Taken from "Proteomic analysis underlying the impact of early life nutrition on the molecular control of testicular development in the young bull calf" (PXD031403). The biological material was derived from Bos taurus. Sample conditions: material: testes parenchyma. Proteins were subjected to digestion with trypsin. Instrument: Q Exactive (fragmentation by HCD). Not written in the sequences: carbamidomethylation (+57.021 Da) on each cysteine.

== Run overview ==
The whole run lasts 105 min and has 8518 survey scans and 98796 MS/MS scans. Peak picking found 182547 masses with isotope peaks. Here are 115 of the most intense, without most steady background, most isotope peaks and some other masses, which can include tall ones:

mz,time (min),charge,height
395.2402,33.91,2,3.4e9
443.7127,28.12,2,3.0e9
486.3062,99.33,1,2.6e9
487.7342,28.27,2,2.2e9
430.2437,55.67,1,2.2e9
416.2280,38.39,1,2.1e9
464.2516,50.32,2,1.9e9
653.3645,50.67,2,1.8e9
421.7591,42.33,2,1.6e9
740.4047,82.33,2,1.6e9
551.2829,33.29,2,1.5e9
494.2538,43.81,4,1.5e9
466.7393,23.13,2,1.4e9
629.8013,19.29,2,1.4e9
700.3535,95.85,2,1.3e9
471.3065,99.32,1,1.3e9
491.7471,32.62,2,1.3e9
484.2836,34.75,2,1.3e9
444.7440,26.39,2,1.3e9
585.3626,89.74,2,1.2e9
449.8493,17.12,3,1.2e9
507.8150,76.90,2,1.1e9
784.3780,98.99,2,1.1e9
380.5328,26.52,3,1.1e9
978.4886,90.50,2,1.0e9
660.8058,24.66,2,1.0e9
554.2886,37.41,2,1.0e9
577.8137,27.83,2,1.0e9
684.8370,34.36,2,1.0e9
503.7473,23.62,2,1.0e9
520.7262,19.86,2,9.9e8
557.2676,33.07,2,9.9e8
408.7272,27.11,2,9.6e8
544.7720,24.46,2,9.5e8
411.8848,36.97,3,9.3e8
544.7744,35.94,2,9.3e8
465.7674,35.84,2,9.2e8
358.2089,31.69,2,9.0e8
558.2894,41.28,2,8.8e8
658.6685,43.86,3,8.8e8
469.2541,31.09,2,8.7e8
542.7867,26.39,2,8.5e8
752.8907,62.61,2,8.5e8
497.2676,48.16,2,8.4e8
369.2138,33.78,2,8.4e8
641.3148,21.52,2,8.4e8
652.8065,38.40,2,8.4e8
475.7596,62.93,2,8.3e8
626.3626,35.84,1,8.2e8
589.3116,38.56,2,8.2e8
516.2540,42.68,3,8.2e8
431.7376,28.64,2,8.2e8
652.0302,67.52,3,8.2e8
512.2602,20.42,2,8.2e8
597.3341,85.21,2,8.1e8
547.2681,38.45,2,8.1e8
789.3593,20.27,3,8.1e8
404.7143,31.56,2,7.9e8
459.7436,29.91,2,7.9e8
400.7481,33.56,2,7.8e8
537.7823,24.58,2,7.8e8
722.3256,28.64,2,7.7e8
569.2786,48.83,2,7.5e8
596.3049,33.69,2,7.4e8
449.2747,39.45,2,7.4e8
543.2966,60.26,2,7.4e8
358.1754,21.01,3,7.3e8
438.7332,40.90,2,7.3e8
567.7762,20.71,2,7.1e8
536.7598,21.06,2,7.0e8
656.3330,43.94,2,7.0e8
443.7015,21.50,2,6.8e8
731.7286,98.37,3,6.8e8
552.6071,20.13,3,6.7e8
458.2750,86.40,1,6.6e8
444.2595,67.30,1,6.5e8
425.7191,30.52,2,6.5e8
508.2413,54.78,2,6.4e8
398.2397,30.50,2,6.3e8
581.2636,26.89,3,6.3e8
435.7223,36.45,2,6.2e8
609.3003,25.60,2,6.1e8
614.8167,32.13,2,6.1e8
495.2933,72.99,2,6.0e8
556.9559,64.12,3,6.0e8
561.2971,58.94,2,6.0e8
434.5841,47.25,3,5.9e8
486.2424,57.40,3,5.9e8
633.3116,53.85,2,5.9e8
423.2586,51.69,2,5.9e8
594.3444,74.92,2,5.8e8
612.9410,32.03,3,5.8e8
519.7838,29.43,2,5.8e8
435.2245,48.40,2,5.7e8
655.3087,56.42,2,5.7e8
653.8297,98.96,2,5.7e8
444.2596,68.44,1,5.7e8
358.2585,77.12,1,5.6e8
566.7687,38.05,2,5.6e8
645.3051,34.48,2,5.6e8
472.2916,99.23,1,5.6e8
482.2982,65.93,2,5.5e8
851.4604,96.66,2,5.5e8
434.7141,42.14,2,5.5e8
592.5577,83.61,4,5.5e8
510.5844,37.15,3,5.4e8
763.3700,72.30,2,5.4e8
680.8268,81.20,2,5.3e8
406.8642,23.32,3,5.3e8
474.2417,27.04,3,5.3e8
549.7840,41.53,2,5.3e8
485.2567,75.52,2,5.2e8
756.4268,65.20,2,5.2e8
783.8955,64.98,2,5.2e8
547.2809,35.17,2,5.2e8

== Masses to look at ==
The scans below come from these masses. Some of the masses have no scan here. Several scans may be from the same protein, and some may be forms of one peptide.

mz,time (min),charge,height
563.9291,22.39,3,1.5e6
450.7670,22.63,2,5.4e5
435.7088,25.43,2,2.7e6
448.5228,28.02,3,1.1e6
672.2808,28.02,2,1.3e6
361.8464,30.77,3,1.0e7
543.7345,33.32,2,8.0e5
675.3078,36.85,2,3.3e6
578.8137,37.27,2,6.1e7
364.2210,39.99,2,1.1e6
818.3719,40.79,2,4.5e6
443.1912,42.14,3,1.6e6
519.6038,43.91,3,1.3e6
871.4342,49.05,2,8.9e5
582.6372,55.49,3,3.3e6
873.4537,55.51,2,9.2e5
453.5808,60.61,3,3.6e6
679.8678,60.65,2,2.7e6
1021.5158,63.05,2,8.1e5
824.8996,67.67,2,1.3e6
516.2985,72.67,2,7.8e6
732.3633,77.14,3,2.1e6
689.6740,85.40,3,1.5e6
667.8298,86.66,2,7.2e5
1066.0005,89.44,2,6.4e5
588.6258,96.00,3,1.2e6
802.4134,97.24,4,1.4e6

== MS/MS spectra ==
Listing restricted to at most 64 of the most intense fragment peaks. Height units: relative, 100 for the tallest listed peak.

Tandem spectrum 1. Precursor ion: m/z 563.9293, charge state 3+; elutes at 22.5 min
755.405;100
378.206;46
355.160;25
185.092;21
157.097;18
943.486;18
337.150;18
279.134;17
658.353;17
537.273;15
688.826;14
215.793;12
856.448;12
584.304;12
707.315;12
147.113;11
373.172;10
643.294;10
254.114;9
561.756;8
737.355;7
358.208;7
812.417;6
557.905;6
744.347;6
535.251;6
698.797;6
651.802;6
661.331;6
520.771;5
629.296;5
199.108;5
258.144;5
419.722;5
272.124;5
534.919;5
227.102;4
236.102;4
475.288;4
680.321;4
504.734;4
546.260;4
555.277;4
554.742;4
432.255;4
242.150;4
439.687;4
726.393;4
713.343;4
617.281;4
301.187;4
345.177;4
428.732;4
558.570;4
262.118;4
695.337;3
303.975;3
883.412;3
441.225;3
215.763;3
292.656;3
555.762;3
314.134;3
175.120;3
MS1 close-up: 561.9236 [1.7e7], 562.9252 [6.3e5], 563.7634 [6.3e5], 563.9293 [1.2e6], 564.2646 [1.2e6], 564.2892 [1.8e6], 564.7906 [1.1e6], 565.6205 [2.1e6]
Labelled peaks:
y1 +K	147.113
y3 +PG	301.187
y4 +G	358.208
y6 +PE	584.304
y6++	292.656
y7 +E	713.343
y8 +V	812.417
y13++	688.826
y15+++ +PE	534.919
b2 +SP	185.092
b3 +E	314.134
b8++	439.687
y7-H2O	695.337
y14-H2O++	744.347
a2	157.097
y15+++ isotope	535.251
First choice: SPEPSHNEVEPEGPGK
Probability correct: 0.99
Probably co-isolated: SPSTPPEGTVR, charge 2, m/z 564.29; its peaks: y1 175.120, b3 272.124, b4 373.172, y4 432.255, y6 658.353, y7 755.405, y8 856.448, y9 943.486

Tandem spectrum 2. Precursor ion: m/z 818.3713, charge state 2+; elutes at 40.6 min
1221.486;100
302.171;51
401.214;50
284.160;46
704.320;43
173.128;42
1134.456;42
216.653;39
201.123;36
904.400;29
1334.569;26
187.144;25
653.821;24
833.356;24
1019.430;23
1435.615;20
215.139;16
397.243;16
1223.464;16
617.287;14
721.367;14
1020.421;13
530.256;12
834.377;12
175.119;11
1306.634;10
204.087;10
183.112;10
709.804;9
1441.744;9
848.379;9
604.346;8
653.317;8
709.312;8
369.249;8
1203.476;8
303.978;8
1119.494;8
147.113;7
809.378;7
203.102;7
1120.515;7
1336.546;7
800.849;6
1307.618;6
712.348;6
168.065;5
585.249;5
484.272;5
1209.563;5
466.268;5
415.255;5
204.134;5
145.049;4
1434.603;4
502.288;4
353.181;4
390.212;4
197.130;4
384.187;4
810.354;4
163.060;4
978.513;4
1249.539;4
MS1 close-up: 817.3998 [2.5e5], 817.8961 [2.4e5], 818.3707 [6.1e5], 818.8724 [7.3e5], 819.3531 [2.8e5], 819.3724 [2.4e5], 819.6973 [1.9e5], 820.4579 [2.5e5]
Labelled peaks:
y1 +R	175.119
y3 +PE	401.214
y4 +E	530.256
y5 +S	617.287
y6 +S	704.320
y7 +E	833.356
y8 +A	904.400
y9 +D	1019.430
y10 +D	1134.456
y11 +S	1221.486
y12 +L	1334.569
y13 +T	1435.615
b2 +SL	201.123
b3 +T	302.171
b4 +L	415.255
b5 +S	502.288
y3-NH3	384.187
y11-H2O	1203.476
y13-H2O++	709.312
y13-NH3++	709.804
b2-H2O	183.112
b3-H2O	284.160
b4-H2O	397.243
b5-H2O	484.272
a2	173.128
int(LT-CO)	187.144
int(LT-H2O)	197.130
int(LT)	215.139
First choice: SLTLSDDAESSEPER
Probability correct: 0.99

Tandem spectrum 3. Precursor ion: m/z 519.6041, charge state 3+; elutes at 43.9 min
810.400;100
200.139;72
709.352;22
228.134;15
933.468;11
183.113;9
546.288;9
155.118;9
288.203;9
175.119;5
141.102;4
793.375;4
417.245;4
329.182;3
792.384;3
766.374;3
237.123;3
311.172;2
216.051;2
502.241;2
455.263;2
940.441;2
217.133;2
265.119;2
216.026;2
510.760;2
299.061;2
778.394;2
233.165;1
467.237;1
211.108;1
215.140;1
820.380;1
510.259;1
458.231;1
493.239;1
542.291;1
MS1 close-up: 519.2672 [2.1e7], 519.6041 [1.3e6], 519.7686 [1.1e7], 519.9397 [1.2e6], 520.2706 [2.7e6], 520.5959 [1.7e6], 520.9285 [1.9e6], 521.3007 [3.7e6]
Labelled peaks:
y5	455.263
y5++	228.134
y6 +S	542.291
b5	458.231
First choice: TDAGLVTVEQSPPGGK selected as M+1
Probability correct: 0.55

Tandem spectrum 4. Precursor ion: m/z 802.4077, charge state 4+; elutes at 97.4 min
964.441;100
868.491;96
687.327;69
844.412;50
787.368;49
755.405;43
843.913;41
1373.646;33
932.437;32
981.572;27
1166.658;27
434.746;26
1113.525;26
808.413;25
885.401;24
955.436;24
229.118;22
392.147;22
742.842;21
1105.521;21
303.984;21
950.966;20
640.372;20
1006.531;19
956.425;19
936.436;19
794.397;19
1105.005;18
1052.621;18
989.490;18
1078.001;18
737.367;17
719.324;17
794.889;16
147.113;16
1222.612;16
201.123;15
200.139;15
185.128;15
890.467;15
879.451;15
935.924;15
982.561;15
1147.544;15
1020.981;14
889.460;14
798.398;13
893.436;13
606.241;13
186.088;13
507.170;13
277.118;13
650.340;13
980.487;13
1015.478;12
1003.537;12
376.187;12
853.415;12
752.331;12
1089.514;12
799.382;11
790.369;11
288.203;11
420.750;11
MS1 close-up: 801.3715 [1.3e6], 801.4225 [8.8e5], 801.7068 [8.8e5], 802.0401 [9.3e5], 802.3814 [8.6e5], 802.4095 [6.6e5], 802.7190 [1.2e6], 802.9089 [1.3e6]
Labelled peaks:
y1 +K	147.113
y8	1006.531
y10 +TD	1222.612
y13++ +EM(+15.99)V	799.382
y15++ +GD	885.401
y16++ +T	935.924
y17++ +G	964.441
y18++ +L	1020.981
y19++ +N	1078.001
y20++ +A	1113.525
b6	755.405
b7 +L	868.491
b7++	434.746
b8 +I	981.572
b9 +A	1052.621
b10 +N	1166.658
b11++ +L	640.372
y3-NH3++	200.139
y13-H2O++	790.369
y17-CH4SO++	932.437
y17-H2O++	955.436
y20-NH3++	1105.005
int(IA)	185.128
int(AN)	186.088
int(VT)	201.123
int(FE)	277.118
int(FED)	392.147
First choice: LRELENLIANLGTGDEM(+15.99)VTDQAFEDRLK
Probability correct: 0.90
Probably co-isolated: IDFEDVIAEPEGTHSFDGIWK, charge 3, m/z 802.38; its peaks: b2 229.118, b3 376.187, b6 719.324, y8 989.490, y12 1373.646

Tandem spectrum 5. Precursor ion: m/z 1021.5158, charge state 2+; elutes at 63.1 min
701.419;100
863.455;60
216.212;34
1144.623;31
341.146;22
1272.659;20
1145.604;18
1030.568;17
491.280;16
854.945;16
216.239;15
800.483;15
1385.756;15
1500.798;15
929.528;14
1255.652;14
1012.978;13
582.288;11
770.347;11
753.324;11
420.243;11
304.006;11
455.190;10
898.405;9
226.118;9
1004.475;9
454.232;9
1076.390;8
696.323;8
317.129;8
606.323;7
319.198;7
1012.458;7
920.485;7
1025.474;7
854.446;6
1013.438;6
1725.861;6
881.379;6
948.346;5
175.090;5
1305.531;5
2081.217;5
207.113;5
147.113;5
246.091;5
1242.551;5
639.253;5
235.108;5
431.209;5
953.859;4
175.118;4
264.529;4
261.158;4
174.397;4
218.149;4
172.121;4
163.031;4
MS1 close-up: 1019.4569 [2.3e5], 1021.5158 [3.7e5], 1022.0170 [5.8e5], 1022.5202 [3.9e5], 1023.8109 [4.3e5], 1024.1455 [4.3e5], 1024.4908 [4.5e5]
Labelled peaks:
y1 +K	147.113
y2 +A	218.149
y3 +T	319.198
y4 +T	420.243
y5 +A	491.280
y7 +PI	701.419
y8 +V	800.483
y9 +E	929.528
y10 +T	1030.568
y11 +N	1144.623
y12 +Q	1272.659
y13 +L	1385.756
y14 +D	1500.798
y16++ +PQ	863.455
y17++ +N	920.485
b3 +AMN	317.129
b7	770.347
b8 +Q	898.405
b9 +N	1012.458
b11 +TE	1242.551
y12-NH3	1255.652
y16-H2O++	854.446
y16-NH3++	854.945
b6-H2O	639.253
b7-NH3	753.324
b8-NH3	881.379
a2	175.090
int(PQ)	226.118
int(MN)	246.091
int(PQD)	341.146
int(PQDL)	454.232
int(NPQD)	455.190
int(PQDLQ)	582.288
First choice: AMNPQDLQNTEVPIATTAK
Probability correct: 0.99

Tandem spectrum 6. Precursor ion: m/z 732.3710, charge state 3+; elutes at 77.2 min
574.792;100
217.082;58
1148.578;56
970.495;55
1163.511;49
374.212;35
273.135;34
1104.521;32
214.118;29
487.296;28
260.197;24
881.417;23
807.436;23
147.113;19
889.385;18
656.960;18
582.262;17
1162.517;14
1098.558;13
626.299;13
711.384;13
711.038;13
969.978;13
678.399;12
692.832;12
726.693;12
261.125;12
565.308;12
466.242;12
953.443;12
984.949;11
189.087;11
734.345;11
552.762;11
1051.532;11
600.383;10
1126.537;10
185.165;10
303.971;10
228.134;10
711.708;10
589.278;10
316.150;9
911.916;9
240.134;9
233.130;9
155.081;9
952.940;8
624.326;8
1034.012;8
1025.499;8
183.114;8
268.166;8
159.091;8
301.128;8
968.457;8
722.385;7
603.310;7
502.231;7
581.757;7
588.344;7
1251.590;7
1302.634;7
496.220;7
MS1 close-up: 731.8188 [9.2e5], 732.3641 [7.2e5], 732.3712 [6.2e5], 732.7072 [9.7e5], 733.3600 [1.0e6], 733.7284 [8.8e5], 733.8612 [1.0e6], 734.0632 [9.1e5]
Labelled peaks:
y1 +K	147.113
y2 +L	260.197
y9++	565.308
y16++	969.978
y17++ +Q	1034.012
b15++	911.916
b16++ +I	968.457
y17-NH3++	1025.499
b2-NH3	240.134
b10-H2O	1162.517
b10-NH3	1163.511
b10-H2O++	581.757
b10-NH3++	582.262
precursor-CH4SO+++	711.038
precursor-NH3+++	726.693
First choice: KQEAAIM(+15.99)DYNRDIEEILK
Probability correct: 0.90

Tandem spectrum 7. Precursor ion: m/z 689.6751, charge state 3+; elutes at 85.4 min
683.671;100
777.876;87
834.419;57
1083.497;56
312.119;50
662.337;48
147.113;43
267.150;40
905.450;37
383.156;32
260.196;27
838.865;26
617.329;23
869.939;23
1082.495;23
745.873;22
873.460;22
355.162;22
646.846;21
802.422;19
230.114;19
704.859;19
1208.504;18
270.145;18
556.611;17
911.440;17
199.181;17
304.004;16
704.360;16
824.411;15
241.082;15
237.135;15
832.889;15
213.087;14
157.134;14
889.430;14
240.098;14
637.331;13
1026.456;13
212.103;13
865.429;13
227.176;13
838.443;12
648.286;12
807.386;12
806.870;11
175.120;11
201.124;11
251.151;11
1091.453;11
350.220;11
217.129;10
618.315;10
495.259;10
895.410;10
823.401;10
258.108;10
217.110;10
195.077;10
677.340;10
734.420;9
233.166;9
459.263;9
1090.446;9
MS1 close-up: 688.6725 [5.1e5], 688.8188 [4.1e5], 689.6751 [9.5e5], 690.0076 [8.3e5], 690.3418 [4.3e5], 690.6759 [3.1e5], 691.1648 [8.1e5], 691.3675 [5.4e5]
Labelled peaks:
y1 +K	147.113
y2 +L	260.196
y10++	646.846
y11++ +D	704.360
y12++ +M(+15.99)	777.876
y13++ +I	834.419
y14++ +A	869.939
y15++ +A	905.450
b2 +QE	258.108
y12-CH4SO++	745.873
y13-CH4SO++	802.422
y15-CH4SO++	873.460
b2-H2O	240.098
b2-NH3	241.082
b3-NH3	312.119
b4-NH3	383.156
b5-H2O	495.259
b14-H2O++	838.865
b15-H2O++	895.410
a2	230.114
precursor-H2O+++	683.671
int(IL-CO)	199.181
int(IL)	227.176
y11++ isotope	704.859
First choice: QEAAIM(+15.99)DYNRDIEEILK
Probability correct: 0.99

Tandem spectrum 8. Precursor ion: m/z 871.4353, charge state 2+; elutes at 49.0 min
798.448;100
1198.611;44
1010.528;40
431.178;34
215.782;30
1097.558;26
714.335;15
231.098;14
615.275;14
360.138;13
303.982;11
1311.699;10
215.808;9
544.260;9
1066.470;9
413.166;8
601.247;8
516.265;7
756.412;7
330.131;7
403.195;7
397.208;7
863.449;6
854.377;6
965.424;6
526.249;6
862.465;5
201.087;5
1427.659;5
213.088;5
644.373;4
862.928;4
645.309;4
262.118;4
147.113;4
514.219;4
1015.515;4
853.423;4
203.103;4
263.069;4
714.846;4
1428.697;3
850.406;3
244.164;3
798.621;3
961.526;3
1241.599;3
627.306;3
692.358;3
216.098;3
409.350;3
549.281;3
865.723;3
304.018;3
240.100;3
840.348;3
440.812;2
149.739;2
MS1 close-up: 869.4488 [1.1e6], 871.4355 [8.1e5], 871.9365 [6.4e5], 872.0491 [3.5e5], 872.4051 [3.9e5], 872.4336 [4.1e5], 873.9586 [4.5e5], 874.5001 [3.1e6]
Labelled peaks:
y6	644.373
y8 +PG	798.448
y10 +PD	1010.528
y11 +S	1097.558
y11++	549.281
y12 +T	1198.611
y13 +I	1311.699
b2 +TE	231.098
b3 +E	360.138
b4 +A	431.178
b5 +I	544.260
b6 +T	645.309
b2-H2O	213.088
b4-H2O	413.166
b5-H2O	526.249
b7-H2O	714.335
a2	203.103
a5	516.265
precursor-NH3++	862.928
int(EA)	201.087
int(EEA)	330.131
First choice: TEEAITSPDPGPGTLTR
Probability correct: 0.99

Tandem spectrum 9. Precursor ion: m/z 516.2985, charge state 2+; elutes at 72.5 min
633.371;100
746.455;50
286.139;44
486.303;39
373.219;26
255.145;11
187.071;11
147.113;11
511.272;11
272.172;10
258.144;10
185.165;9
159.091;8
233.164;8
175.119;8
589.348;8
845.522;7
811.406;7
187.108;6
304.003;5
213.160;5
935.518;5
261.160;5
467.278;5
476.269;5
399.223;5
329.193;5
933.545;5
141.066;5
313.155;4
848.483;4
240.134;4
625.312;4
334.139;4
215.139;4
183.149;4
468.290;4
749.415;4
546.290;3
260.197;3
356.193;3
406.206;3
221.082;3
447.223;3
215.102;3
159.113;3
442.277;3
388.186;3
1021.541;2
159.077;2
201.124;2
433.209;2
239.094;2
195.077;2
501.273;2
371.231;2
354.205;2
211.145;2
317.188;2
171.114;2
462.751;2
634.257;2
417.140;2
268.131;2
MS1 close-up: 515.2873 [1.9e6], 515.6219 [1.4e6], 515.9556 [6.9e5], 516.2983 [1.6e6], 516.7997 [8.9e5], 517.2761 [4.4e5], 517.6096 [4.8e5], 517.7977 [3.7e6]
Labelled peaks:
y1 +R	175.119
y2 +P	272.172
y3 +T	373.219
y4 +I	486.303
y5 +F	633.371
y5++	317.188
y6 +L	746.455
y7 +V	845.522
b2 +AD	187.071
b3 +V	286.139
b4 +L	399.223
b5 +F	546.290
y2-NH3	255.145
y3-NH3	356.193
y4-H2O	468.290
b3-H2O	268.131
a2	159.077
a3	258.144
a4	371.231
int(VL-CO)	185.165
int(DV-CO)	187.108
int(VL)	213.160
int(DV)	215.102
int(IT)	215.139
int(LF-CO)	233.164
int(LF)	261.160
First choice: ADVLFITPR
Probability correct: 0.99

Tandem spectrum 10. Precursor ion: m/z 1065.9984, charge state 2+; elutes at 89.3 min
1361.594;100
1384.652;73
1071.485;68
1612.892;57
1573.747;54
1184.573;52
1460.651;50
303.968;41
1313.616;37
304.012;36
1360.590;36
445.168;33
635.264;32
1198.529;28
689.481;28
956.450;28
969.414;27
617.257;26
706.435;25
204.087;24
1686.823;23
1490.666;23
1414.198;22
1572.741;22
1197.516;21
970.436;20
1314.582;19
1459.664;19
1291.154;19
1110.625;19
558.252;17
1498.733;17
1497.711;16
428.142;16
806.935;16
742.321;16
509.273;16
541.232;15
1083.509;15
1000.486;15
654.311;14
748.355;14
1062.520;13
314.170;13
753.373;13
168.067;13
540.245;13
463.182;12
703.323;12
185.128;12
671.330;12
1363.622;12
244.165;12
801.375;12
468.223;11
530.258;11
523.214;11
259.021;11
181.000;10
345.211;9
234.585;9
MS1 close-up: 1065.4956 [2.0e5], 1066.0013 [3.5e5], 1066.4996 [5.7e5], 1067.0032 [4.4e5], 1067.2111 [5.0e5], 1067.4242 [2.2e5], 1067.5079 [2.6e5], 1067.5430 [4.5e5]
Labelled peaks: none made
First choice: unidentified

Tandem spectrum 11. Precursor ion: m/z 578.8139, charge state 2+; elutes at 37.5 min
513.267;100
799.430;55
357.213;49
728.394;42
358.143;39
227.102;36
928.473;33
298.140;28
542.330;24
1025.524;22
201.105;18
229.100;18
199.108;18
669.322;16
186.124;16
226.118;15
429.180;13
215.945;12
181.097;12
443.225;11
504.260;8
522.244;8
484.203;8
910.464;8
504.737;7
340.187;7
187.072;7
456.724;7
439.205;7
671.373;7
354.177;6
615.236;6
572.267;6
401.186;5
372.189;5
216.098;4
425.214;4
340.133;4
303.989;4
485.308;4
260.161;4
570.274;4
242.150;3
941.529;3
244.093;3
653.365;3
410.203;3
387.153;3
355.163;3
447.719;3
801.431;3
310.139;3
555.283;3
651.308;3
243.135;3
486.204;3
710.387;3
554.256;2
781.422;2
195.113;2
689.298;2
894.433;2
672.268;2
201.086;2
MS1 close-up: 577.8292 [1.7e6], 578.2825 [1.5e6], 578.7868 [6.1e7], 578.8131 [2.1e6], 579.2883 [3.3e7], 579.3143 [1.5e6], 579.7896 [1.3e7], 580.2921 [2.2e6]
Labelled peaks:
y8	941.529
b2 +SQ	216.098
First choice: SQEDQPVIIK
Probability correct: 0.60
Probably co-isolated: MPEAGEGKPQI, charge 2, m/z 578.79; its peaks: b2 229.100, y2 260.161, y3 357.213, b3 358.143, b4 429.180, y4 485.308, b5 486.204, y5 542.330, y6 671.373, b7 672.268, y7 728.394, y8 799.430, y9 928.473, y10 1025.524

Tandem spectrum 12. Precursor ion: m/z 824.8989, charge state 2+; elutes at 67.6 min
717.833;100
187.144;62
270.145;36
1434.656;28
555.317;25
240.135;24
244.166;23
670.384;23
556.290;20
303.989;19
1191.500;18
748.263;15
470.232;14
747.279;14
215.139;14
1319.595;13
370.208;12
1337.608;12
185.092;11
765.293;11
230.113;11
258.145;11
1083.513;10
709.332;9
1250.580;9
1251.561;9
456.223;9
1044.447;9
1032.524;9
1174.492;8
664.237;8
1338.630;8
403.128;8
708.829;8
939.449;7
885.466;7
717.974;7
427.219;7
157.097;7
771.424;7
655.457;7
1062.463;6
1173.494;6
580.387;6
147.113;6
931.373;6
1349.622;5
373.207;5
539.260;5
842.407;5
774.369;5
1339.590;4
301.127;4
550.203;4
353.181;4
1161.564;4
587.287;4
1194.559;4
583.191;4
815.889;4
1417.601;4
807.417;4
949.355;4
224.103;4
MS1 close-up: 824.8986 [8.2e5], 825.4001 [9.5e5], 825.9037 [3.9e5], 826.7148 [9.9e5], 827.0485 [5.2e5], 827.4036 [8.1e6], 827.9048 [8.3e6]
Labelled peaks: none made
First choice: none found

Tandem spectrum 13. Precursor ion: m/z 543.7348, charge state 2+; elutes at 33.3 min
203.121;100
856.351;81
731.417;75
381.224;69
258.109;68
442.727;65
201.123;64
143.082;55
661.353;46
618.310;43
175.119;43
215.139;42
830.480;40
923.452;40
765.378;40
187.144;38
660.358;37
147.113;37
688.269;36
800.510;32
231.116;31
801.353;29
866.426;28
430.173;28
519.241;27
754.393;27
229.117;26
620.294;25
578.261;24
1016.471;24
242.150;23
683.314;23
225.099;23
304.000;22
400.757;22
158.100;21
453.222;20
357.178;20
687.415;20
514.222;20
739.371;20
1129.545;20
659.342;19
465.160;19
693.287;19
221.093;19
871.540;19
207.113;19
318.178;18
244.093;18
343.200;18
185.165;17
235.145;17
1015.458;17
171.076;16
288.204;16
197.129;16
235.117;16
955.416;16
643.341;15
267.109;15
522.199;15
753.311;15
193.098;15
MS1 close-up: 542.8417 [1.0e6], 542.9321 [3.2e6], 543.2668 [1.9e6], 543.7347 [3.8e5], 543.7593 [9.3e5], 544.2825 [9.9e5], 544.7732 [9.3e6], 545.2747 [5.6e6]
Labelled peaks:
y1 +K	147.113
y3 +NG	318.178
y5 +ME	578.261
y6 +D	693.287
y7 +Y	856.351
y8 +V	955.416
b2 +MV	231.116
a2	203.121
First choice: MVYDMENGK
Probability correct: 0.99
Probably co-isolated: YGTFVNEEK, charge 2, m/z 543.76; its peaks: b2 221.093, y4 519.241, y5 618.310, y6 765.378, y7 866.426, y8 923.452

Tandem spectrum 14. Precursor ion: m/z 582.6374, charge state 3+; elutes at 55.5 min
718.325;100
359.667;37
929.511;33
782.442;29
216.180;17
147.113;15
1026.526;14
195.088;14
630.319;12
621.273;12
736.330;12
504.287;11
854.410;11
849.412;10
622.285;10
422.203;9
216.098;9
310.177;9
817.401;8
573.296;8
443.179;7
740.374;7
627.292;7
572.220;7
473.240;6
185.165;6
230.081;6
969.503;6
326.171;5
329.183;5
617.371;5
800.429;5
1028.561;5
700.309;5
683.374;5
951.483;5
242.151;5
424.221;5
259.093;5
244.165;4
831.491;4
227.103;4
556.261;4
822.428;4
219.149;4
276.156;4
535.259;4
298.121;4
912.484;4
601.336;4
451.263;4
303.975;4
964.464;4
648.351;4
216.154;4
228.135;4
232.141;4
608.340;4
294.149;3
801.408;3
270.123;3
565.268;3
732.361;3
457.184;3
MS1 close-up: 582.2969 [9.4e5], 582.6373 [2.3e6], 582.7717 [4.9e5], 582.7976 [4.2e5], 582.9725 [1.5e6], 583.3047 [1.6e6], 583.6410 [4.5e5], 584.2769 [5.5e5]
Labelled peaks:
y1 +K	147.113
y2 +E	276.156
y5 +SEE	621.273
y6 +P	718.325
y6++	359.667
y7 +V	817.401
y8 +F	964.464
b2 +TN	216.098
b3 +L	329.183
b6 +KPE	683.374
b7 +V	782.442
b8 +F	929.511
y6-H2O	700.309
b8-NH3	912.484
int(PE)	227.103
int(NL)	228.135
int(EE)	259.093
int(PEV)	326.171
int(PSEE)	443.179
int(PEVF)	473.240
int(PSEEE)	572.220
First choice: TNLKPEVFVPSEEEK
Probability correct: 0.99
Probably co-isolated: HGFDVALNYK, charge 2, m/z 582.30; its peaks: b2 195.088, y2 310.177, y3 424.221, b4 457.184, y5 608.340, b6 627.292, b7 740.374, y8 969.503, y9 1026.526

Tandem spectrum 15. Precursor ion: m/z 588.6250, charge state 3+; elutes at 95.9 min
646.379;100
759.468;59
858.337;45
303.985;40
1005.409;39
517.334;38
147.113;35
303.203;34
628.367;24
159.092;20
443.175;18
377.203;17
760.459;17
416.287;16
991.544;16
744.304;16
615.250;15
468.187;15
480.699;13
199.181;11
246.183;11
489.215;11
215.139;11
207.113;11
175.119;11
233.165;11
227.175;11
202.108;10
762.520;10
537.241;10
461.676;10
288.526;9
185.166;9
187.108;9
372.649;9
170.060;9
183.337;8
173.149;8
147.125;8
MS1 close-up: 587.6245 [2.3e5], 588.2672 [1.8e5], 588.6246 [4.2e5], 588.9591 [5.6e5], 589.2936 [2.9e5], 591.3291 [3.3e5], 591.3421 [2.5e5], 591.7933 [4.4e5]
Labelled peaks:
y1 +K	147.113
y2 +V	246.183
y3 +G	303.203
y4 +I	416.287
y5 +T	517.334
y6 +E	646.379
y7 +L	759.468
b4	468.187
b5 +F	615.250
b6 +E	744.304
b6++	372.649
b7 +N	858.337
b8 +F	1005.409
y6-H2O	628.367
int(TI)	215.139
First choice: DSQHFENFLETIGVK
Probability correct: 0.99

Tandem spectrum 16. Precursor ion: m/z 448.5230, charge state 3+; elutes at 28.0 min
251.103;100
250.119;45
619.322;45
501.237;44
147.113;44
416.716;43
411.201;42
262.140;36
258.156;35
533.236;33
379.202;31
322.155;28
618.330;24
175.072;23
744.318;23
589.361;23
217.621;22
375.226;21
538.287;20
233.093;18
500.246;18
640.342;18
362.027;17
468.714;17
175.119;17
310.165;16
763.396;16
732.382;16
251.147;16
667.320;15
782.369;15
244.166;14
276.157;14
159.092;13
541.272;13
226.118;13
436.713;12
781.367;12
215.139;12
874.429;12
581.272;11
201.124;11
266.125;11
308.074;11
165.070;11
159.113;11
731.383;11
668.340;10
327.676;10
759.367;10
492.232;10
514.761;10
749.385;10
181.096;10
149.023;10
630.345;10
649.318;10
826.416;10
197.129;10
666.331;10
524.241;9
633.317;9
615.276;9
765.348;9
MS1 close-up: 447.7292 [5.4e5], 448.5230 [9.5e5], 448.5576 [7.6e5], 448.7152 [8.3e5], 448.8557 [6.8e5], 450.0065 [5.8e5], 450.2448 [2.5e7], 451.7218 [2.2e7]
Labelled peaks:
y1 +R	175.119
y2 +M(+15.99)	322.155
y6++	411.201
y7++ +D	468.714
y8++ +E	533.236
y2-CH4SO	258.156
y6-CH4SO++	379.202
y7-CH4SO++	436.713
y8-CH4SO++	501.237
a2	251.103
First choice: DYEDLRDDM(+15.99)R
Probability correct: 0.98

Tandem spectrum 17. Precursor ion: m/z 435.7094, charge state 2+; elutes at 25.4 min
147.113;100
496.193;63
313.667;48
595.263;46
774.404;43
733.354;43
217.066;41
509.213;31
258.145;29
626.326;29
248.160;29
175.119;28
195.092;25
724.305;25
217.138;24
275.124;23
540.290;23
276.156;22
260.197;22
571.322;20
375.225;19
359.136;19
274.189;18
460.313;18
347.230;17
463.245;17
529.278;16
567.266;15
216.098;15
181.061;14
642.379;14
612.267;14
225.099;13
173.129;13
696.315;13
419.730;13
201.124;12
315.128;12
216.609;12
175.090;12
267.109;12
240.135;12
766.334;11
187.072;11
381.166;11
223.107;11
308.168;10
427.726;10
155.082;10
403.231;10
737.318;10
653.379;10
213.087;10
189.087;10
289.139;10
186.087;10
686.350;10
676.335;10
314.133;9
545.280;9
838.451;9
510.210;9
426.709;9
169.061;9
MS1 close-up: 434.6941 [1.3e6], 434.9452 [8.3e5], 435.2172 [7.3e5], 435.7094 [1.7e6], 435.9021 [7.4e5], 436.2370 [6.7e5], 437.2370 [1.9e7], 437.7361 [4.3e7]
Labelled peaks:
y1 +K	147.113
y2 +E	276.156
y3 +V	375.225
y5 +WD	676.335
y6 +G	733.354
b3 +HGW	381.166
b4 +D	496.193
b5 +V	595.263
b6 +E	724.305
y2-H2O	258.145
a5	567.266
a6	696.315
precursor-H2O++	426.709
int(GWD)	359.136
First choice: HGWDVEK
Probability correct: 0.99

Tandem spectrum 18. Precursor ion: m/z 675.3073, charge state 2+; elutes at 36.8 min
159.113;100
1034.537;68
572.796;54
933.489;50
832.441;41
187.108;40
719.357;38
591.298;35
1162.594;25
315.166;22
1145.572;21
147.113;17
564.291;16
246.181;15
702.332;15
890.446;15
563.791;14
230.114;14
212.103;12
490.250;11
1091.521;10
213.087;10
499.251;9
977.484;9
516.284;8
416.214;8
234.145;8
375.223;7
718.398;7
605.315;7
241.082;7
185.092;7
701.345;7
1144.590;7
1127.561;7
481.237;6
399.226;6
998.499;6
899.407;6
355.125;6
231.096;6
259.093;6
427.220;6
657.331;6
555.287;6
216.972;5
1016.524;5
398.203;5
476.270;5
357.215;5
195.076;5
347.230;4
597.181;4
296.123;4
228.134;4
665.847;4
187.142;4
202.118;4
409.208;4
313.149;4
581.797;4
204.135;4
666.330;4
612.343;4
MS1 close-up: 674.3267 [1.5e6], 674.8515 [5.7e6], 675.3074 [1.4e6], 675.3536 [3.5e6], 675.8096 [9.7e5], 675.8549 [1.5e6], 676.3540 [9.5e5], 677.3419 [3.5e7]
Labelled peaks:
y1 +K	147.113
y2 +S	234.145
y3 +L	347.230
y4 +E	476.270
y5 +E	605.315
y6 +L	718.398
y8 +GD	890.446
y9 +S	977.484
y10 +N	1091.521
b2 +EE	259.093
b2-H2O	241.082
b3-H2O	355.125
a2	231.096
First choice: EENSGDLEELSK
Probability correct: 0.90
Probably co-isolated: SVQTTLQTDEVK, charge 2, m/z 674.85; its peaks: b2 187.108, y2 246.181, b3 315.166, y3 375.223, b4 416.214, y4 490.250, y5 591.298, y6 719.357, y7 832.441, y8 933.489, y9 1034.537, y10 1162.594

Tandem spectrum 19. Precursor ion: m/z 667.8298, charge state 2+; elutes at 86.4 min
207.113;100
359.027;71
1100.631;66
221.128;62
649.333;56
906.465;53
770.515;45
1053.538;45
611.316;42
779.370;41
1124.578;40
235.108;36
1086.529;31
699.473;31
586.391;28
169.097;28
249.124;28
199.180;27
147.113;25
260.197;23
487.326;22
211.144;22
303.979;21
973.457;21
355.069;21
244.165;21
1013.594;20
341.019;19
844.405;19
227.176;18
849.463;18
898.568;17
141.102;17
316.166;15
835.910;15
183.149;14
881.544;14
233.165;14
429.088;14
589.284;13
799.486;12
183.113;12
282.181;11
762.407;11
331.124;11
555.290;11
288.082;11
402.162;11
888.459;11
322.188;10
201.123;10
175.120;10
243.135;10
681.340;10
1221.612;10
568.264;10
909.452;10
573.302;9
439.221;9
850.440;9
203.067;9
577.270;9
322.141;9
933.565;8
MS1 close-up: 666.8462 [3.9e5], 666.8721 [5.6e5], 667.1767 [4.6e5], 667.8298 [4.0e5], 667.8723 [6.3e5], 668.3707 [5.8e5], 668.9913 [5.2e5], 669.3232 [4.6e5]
Labelled peaks:
y1 +K	147.113
y3 +YE	439.221
y4 +E	568.264
y5 +L	681.340
y6 +Y	844.405
y7 +E	973.457
y8 +L	1086.529
b2 +TF	249.124
a2	221.128
First choice: TFLEYLEYEK
Probability correct: 0.90
Probably co-isolated: AYSDQAIVNLLK, charge 2, m/z 667.87; its peaks: b2 235.108, y2 260.197, b3 322.141, y4 487.326, y5 586.391, y6 699.473, y7 770.515, y8 898.568, y9 1013.594, y10 1100.631

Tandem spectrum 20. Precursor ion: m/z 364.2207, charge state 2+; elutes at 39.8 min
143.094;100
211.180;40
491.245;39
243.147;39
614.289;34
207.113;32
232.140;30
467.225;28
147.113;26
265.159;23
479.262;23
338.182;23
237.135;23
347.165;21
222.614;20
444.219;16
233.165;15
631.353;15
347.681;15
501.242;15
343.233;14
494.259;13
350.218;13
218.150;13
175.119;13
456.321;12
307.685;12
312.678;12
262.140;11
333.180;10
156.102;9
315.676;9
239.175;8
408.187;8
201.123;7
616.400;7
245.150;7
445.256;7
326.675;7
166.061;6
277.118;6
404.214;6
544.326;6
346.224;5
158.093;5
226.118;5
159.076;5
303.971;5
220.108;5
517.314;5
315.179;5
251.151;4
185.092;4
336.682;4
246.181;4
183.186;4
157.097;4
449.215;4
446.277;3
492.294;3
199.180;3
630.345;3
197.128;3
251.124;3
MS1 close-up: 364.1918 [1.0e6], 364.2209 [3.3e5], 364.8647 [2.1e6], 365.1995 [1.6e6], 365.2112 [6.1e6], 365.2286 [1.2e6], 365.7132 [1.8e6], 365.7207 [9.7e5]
Labelled peaks:
y1 +K	147.113
y2 +V	246.181
y3 +P	343.233
y4 +L	456.321
First choice: DGVLPVK
Probability correct: 0.90
Probably co-isolated: VHIEIGPDGR, charge 3, m/z 364.87; its peaks: y1 175.119, y2 232.140, b2 237.135, y3 347.165, b3 350.218, y4 444.219, b4 479.262, y5 501.242

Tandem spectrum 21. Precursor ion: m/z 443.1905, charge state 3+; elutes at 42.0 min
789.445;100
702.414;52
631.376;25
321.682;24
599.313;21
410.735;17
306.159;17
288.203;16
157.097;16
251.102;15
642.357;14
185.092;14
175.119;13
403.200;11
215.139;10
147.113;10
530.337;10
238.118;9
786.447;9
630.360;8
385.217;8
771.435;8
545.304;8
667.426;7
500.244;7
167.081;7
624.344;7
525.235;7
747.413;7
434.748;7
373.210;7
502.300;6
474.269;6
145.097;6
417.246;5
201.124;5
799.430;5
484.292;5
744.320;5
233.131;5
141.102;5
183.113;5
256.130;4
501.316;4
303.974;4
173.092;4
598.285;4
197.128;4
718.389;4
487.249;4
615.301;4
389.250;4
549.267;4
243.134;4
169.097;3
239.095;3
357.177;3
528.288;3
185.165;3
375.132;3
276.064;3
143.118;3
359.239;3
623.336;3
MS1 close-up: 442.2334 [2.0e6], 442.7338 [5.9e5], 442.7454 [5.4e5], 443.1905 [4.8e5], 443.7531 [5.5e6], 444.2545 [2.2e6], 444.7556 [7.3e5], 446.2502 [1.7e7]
Against scan 16, this peptide measures about 16.00 Da lighter. The peaks in common include that scan's y1. Shifted by that mass, divided by the ion's charge: that scan's y2 to 306.159, y6++ to 403.200, y8++ to 525.235.
Labelled peaks:
y1 +R	175.119
y2 +M	306.159
y6++	403.200
y8++ +ED	525.235
a2	251.102
First choice: DYEDLRDDMR
Probability correct: 0.90

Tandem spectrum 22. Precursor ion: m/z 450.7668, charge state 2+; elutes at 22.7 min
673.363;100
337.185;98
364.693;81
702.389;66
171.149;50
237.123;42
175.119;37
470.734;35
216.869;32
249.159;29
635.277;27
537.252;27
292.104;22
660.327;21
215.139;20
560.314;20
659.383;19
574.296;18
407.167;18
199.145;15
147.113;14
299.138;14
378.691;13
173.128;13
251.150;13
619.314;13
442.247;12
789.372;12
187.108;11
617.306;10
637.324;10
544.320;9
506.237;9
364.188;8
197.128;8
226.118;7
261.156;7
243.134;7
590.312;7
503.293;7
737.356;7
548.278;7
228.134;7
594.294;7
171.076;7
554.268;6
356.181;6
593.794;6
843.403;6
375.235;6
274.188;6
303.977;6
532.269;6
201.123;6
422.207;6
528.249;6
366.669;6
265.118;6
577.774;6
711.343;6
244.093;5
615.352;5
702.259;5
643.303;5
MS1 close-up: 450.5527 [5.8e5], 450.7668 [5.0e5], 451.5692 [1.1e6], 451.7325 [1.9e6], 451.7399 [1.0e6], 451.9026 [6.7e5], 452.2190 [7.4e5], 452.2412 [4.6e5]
Labelled peaks:
y1 +R	175.119
y5	544.320
y6 +A	615.352
y7 +S	702.389
b2 +VV	199.145
a2	171.149
First choice: VVSAAVQAR
Probability correct: 0.95

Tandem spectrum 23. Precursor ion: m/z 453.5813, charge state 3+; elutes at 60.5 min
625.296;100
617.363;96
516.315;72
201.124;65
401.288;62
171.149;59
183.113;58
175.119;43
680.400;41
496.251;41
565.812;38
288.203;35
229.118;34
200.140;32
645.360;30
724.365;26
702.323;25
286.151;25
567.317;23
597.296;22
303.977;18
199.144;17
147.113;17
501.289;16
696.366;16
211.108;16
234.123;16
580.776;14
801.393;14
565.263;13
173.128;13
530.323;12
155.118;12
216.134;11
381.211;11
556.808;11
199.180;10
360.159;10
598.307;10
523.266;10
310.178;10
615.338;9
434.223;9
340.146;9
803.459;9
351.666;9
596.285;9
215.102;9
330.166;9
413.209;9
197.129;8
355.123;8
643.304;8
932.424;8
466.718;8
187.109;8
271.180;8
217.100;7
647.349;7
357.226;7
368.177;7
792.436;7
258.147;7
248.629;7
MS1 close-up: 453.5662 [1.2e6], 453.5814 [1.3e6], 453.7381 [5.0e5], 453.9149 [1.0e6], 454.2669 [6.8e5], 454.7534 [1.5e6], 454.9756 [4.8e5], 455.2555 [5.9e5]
Labelled peaks:
y1 +R	175.119
y2 +L	288.203
y3 +L	401.288
y4 +D	516.315
y5 +T	617.363
y8++ +REV	501.289
y9++ +E	565.812
b2 +EV	229.118
b5 +ERE	643.304
y9-H2O++	556.808
b2-H2O	211.108
b4-H2O	496.251
b4-H2O++	248.629
b5-H2O	625.296
b6-H2O	724.365
b7-H2O++	413.209
a2	201.124
a3	330.166
int(ER)	286.151
First choice: EVEREVTDLLR
Probability correct: 0.99
Probably co-isolated: VVDLMVHMASKE, charge 3, m/z 453.56; its peaks: b2 199.144, y4 434.223, y5 565.263, y6 702.323, y7 801.393

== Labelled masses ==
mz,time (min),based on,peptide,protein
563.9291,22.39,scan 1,SPEPSHNEVEPEGPGK,TRAF3IP3
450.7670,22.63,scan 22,VVSAAVQAR,RAB3GAP2
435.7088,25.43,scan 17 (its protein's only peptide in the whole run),HGWDVEK,IRF2 (rests on one peptide)
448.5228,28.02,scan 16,DYEDLRDDM(+15.99)R,LAMC1
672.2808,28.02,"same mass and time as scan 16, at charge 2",DYEDLRDDM(+15.99)R,LAMC1
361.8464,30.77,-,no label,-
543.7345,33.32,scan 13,MVYDMENGK,NCSTN
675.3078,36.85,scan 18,EENSGDLEELSK,BOD1L1
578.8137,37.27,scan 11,SQEDQPVIIK (uncertain),"BOD1L1, if the peptide is right"
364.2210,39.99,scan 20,DGVLPVK,RAB3GAP2
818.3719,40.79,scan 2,SLTLSDDAESSEPER,BOD1L1
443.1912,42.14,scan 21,DYEDLRDDMR,LAMC1
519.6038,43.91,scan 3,TDAGLVTVEQSPPGGK selected as M+1 (uncertain),"BOD1L1, if the peptide is right"
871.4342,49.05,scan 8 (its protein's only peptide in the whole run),TEEAITSPDPGPGTLTR,TBC1D10B (rests on one peptide)
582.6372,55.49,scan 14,TNLKPEVFVPSEEEK,BOD1L1
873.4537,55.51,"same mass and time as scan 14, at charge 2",TNLKPEVFVPSEEEK,BOD1L1
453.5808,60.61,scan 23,EVEREVTDLLR,LAMC1
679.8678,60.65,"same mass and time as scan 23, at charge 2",EVEREVTDLLR,LAMC1
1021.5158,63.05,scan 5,AMNPQDLQNTEVPIATTAK,RAB3GAP2
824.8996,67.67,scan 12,no label,-
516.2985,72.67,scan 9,ADVLFITPR,NCSTN
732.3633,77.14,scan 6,KQEAAIM(+15.99)DYNRDIEEILK,LAMC1
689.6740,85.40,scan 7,QEAAIM(+15.99)DYNRDIEEILK,LAMC1
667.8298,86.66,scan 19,TFLEYLEYEK,RAB3GAP2
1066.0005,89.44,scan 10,no label,-
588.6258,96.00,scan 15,DSQHFENFLETIGVK,CCM2
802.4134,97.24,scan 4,LRELENLIANLGTGDEM(+15.99)VTDQAFEDRLK,LAMC1

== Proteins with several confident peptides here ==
- Scans 2, 14 and 18: 3 peptides of Biorientation of chromosomes in cell division 1 like 1 (BOD1L1, A0AAA9T5M5). These scans cover residues 2601-2615, 2744-2755 and 2885-2899 of its 2982 residues. Scans 3 and 11 may belong here too.
- Scans 4, 6, 7, 16, 21 and 23: 5 peptides of Laminin subunit gamma-1 (LAMC1, F1MD77). These scans cover residues 1048-1086, 1305-1314 and 1566-1583 of its 1608 residues.
- Scans 5, 19, 20 and 22: 4 peptides of RAB3 GTPase activating non-catalytic protein subunit 2 (RAB3GAP2, A0AAA9T768). These scans cover residues 708-724, 1223-1231 and 1344-1362 of its 1396 residues.
- Scans 9 and 13: 2 peptides of Nicastrin (NCSTN, A0A3Q1MDC6). These scans cover residues 399-407 and 750-758 of its 765 residues.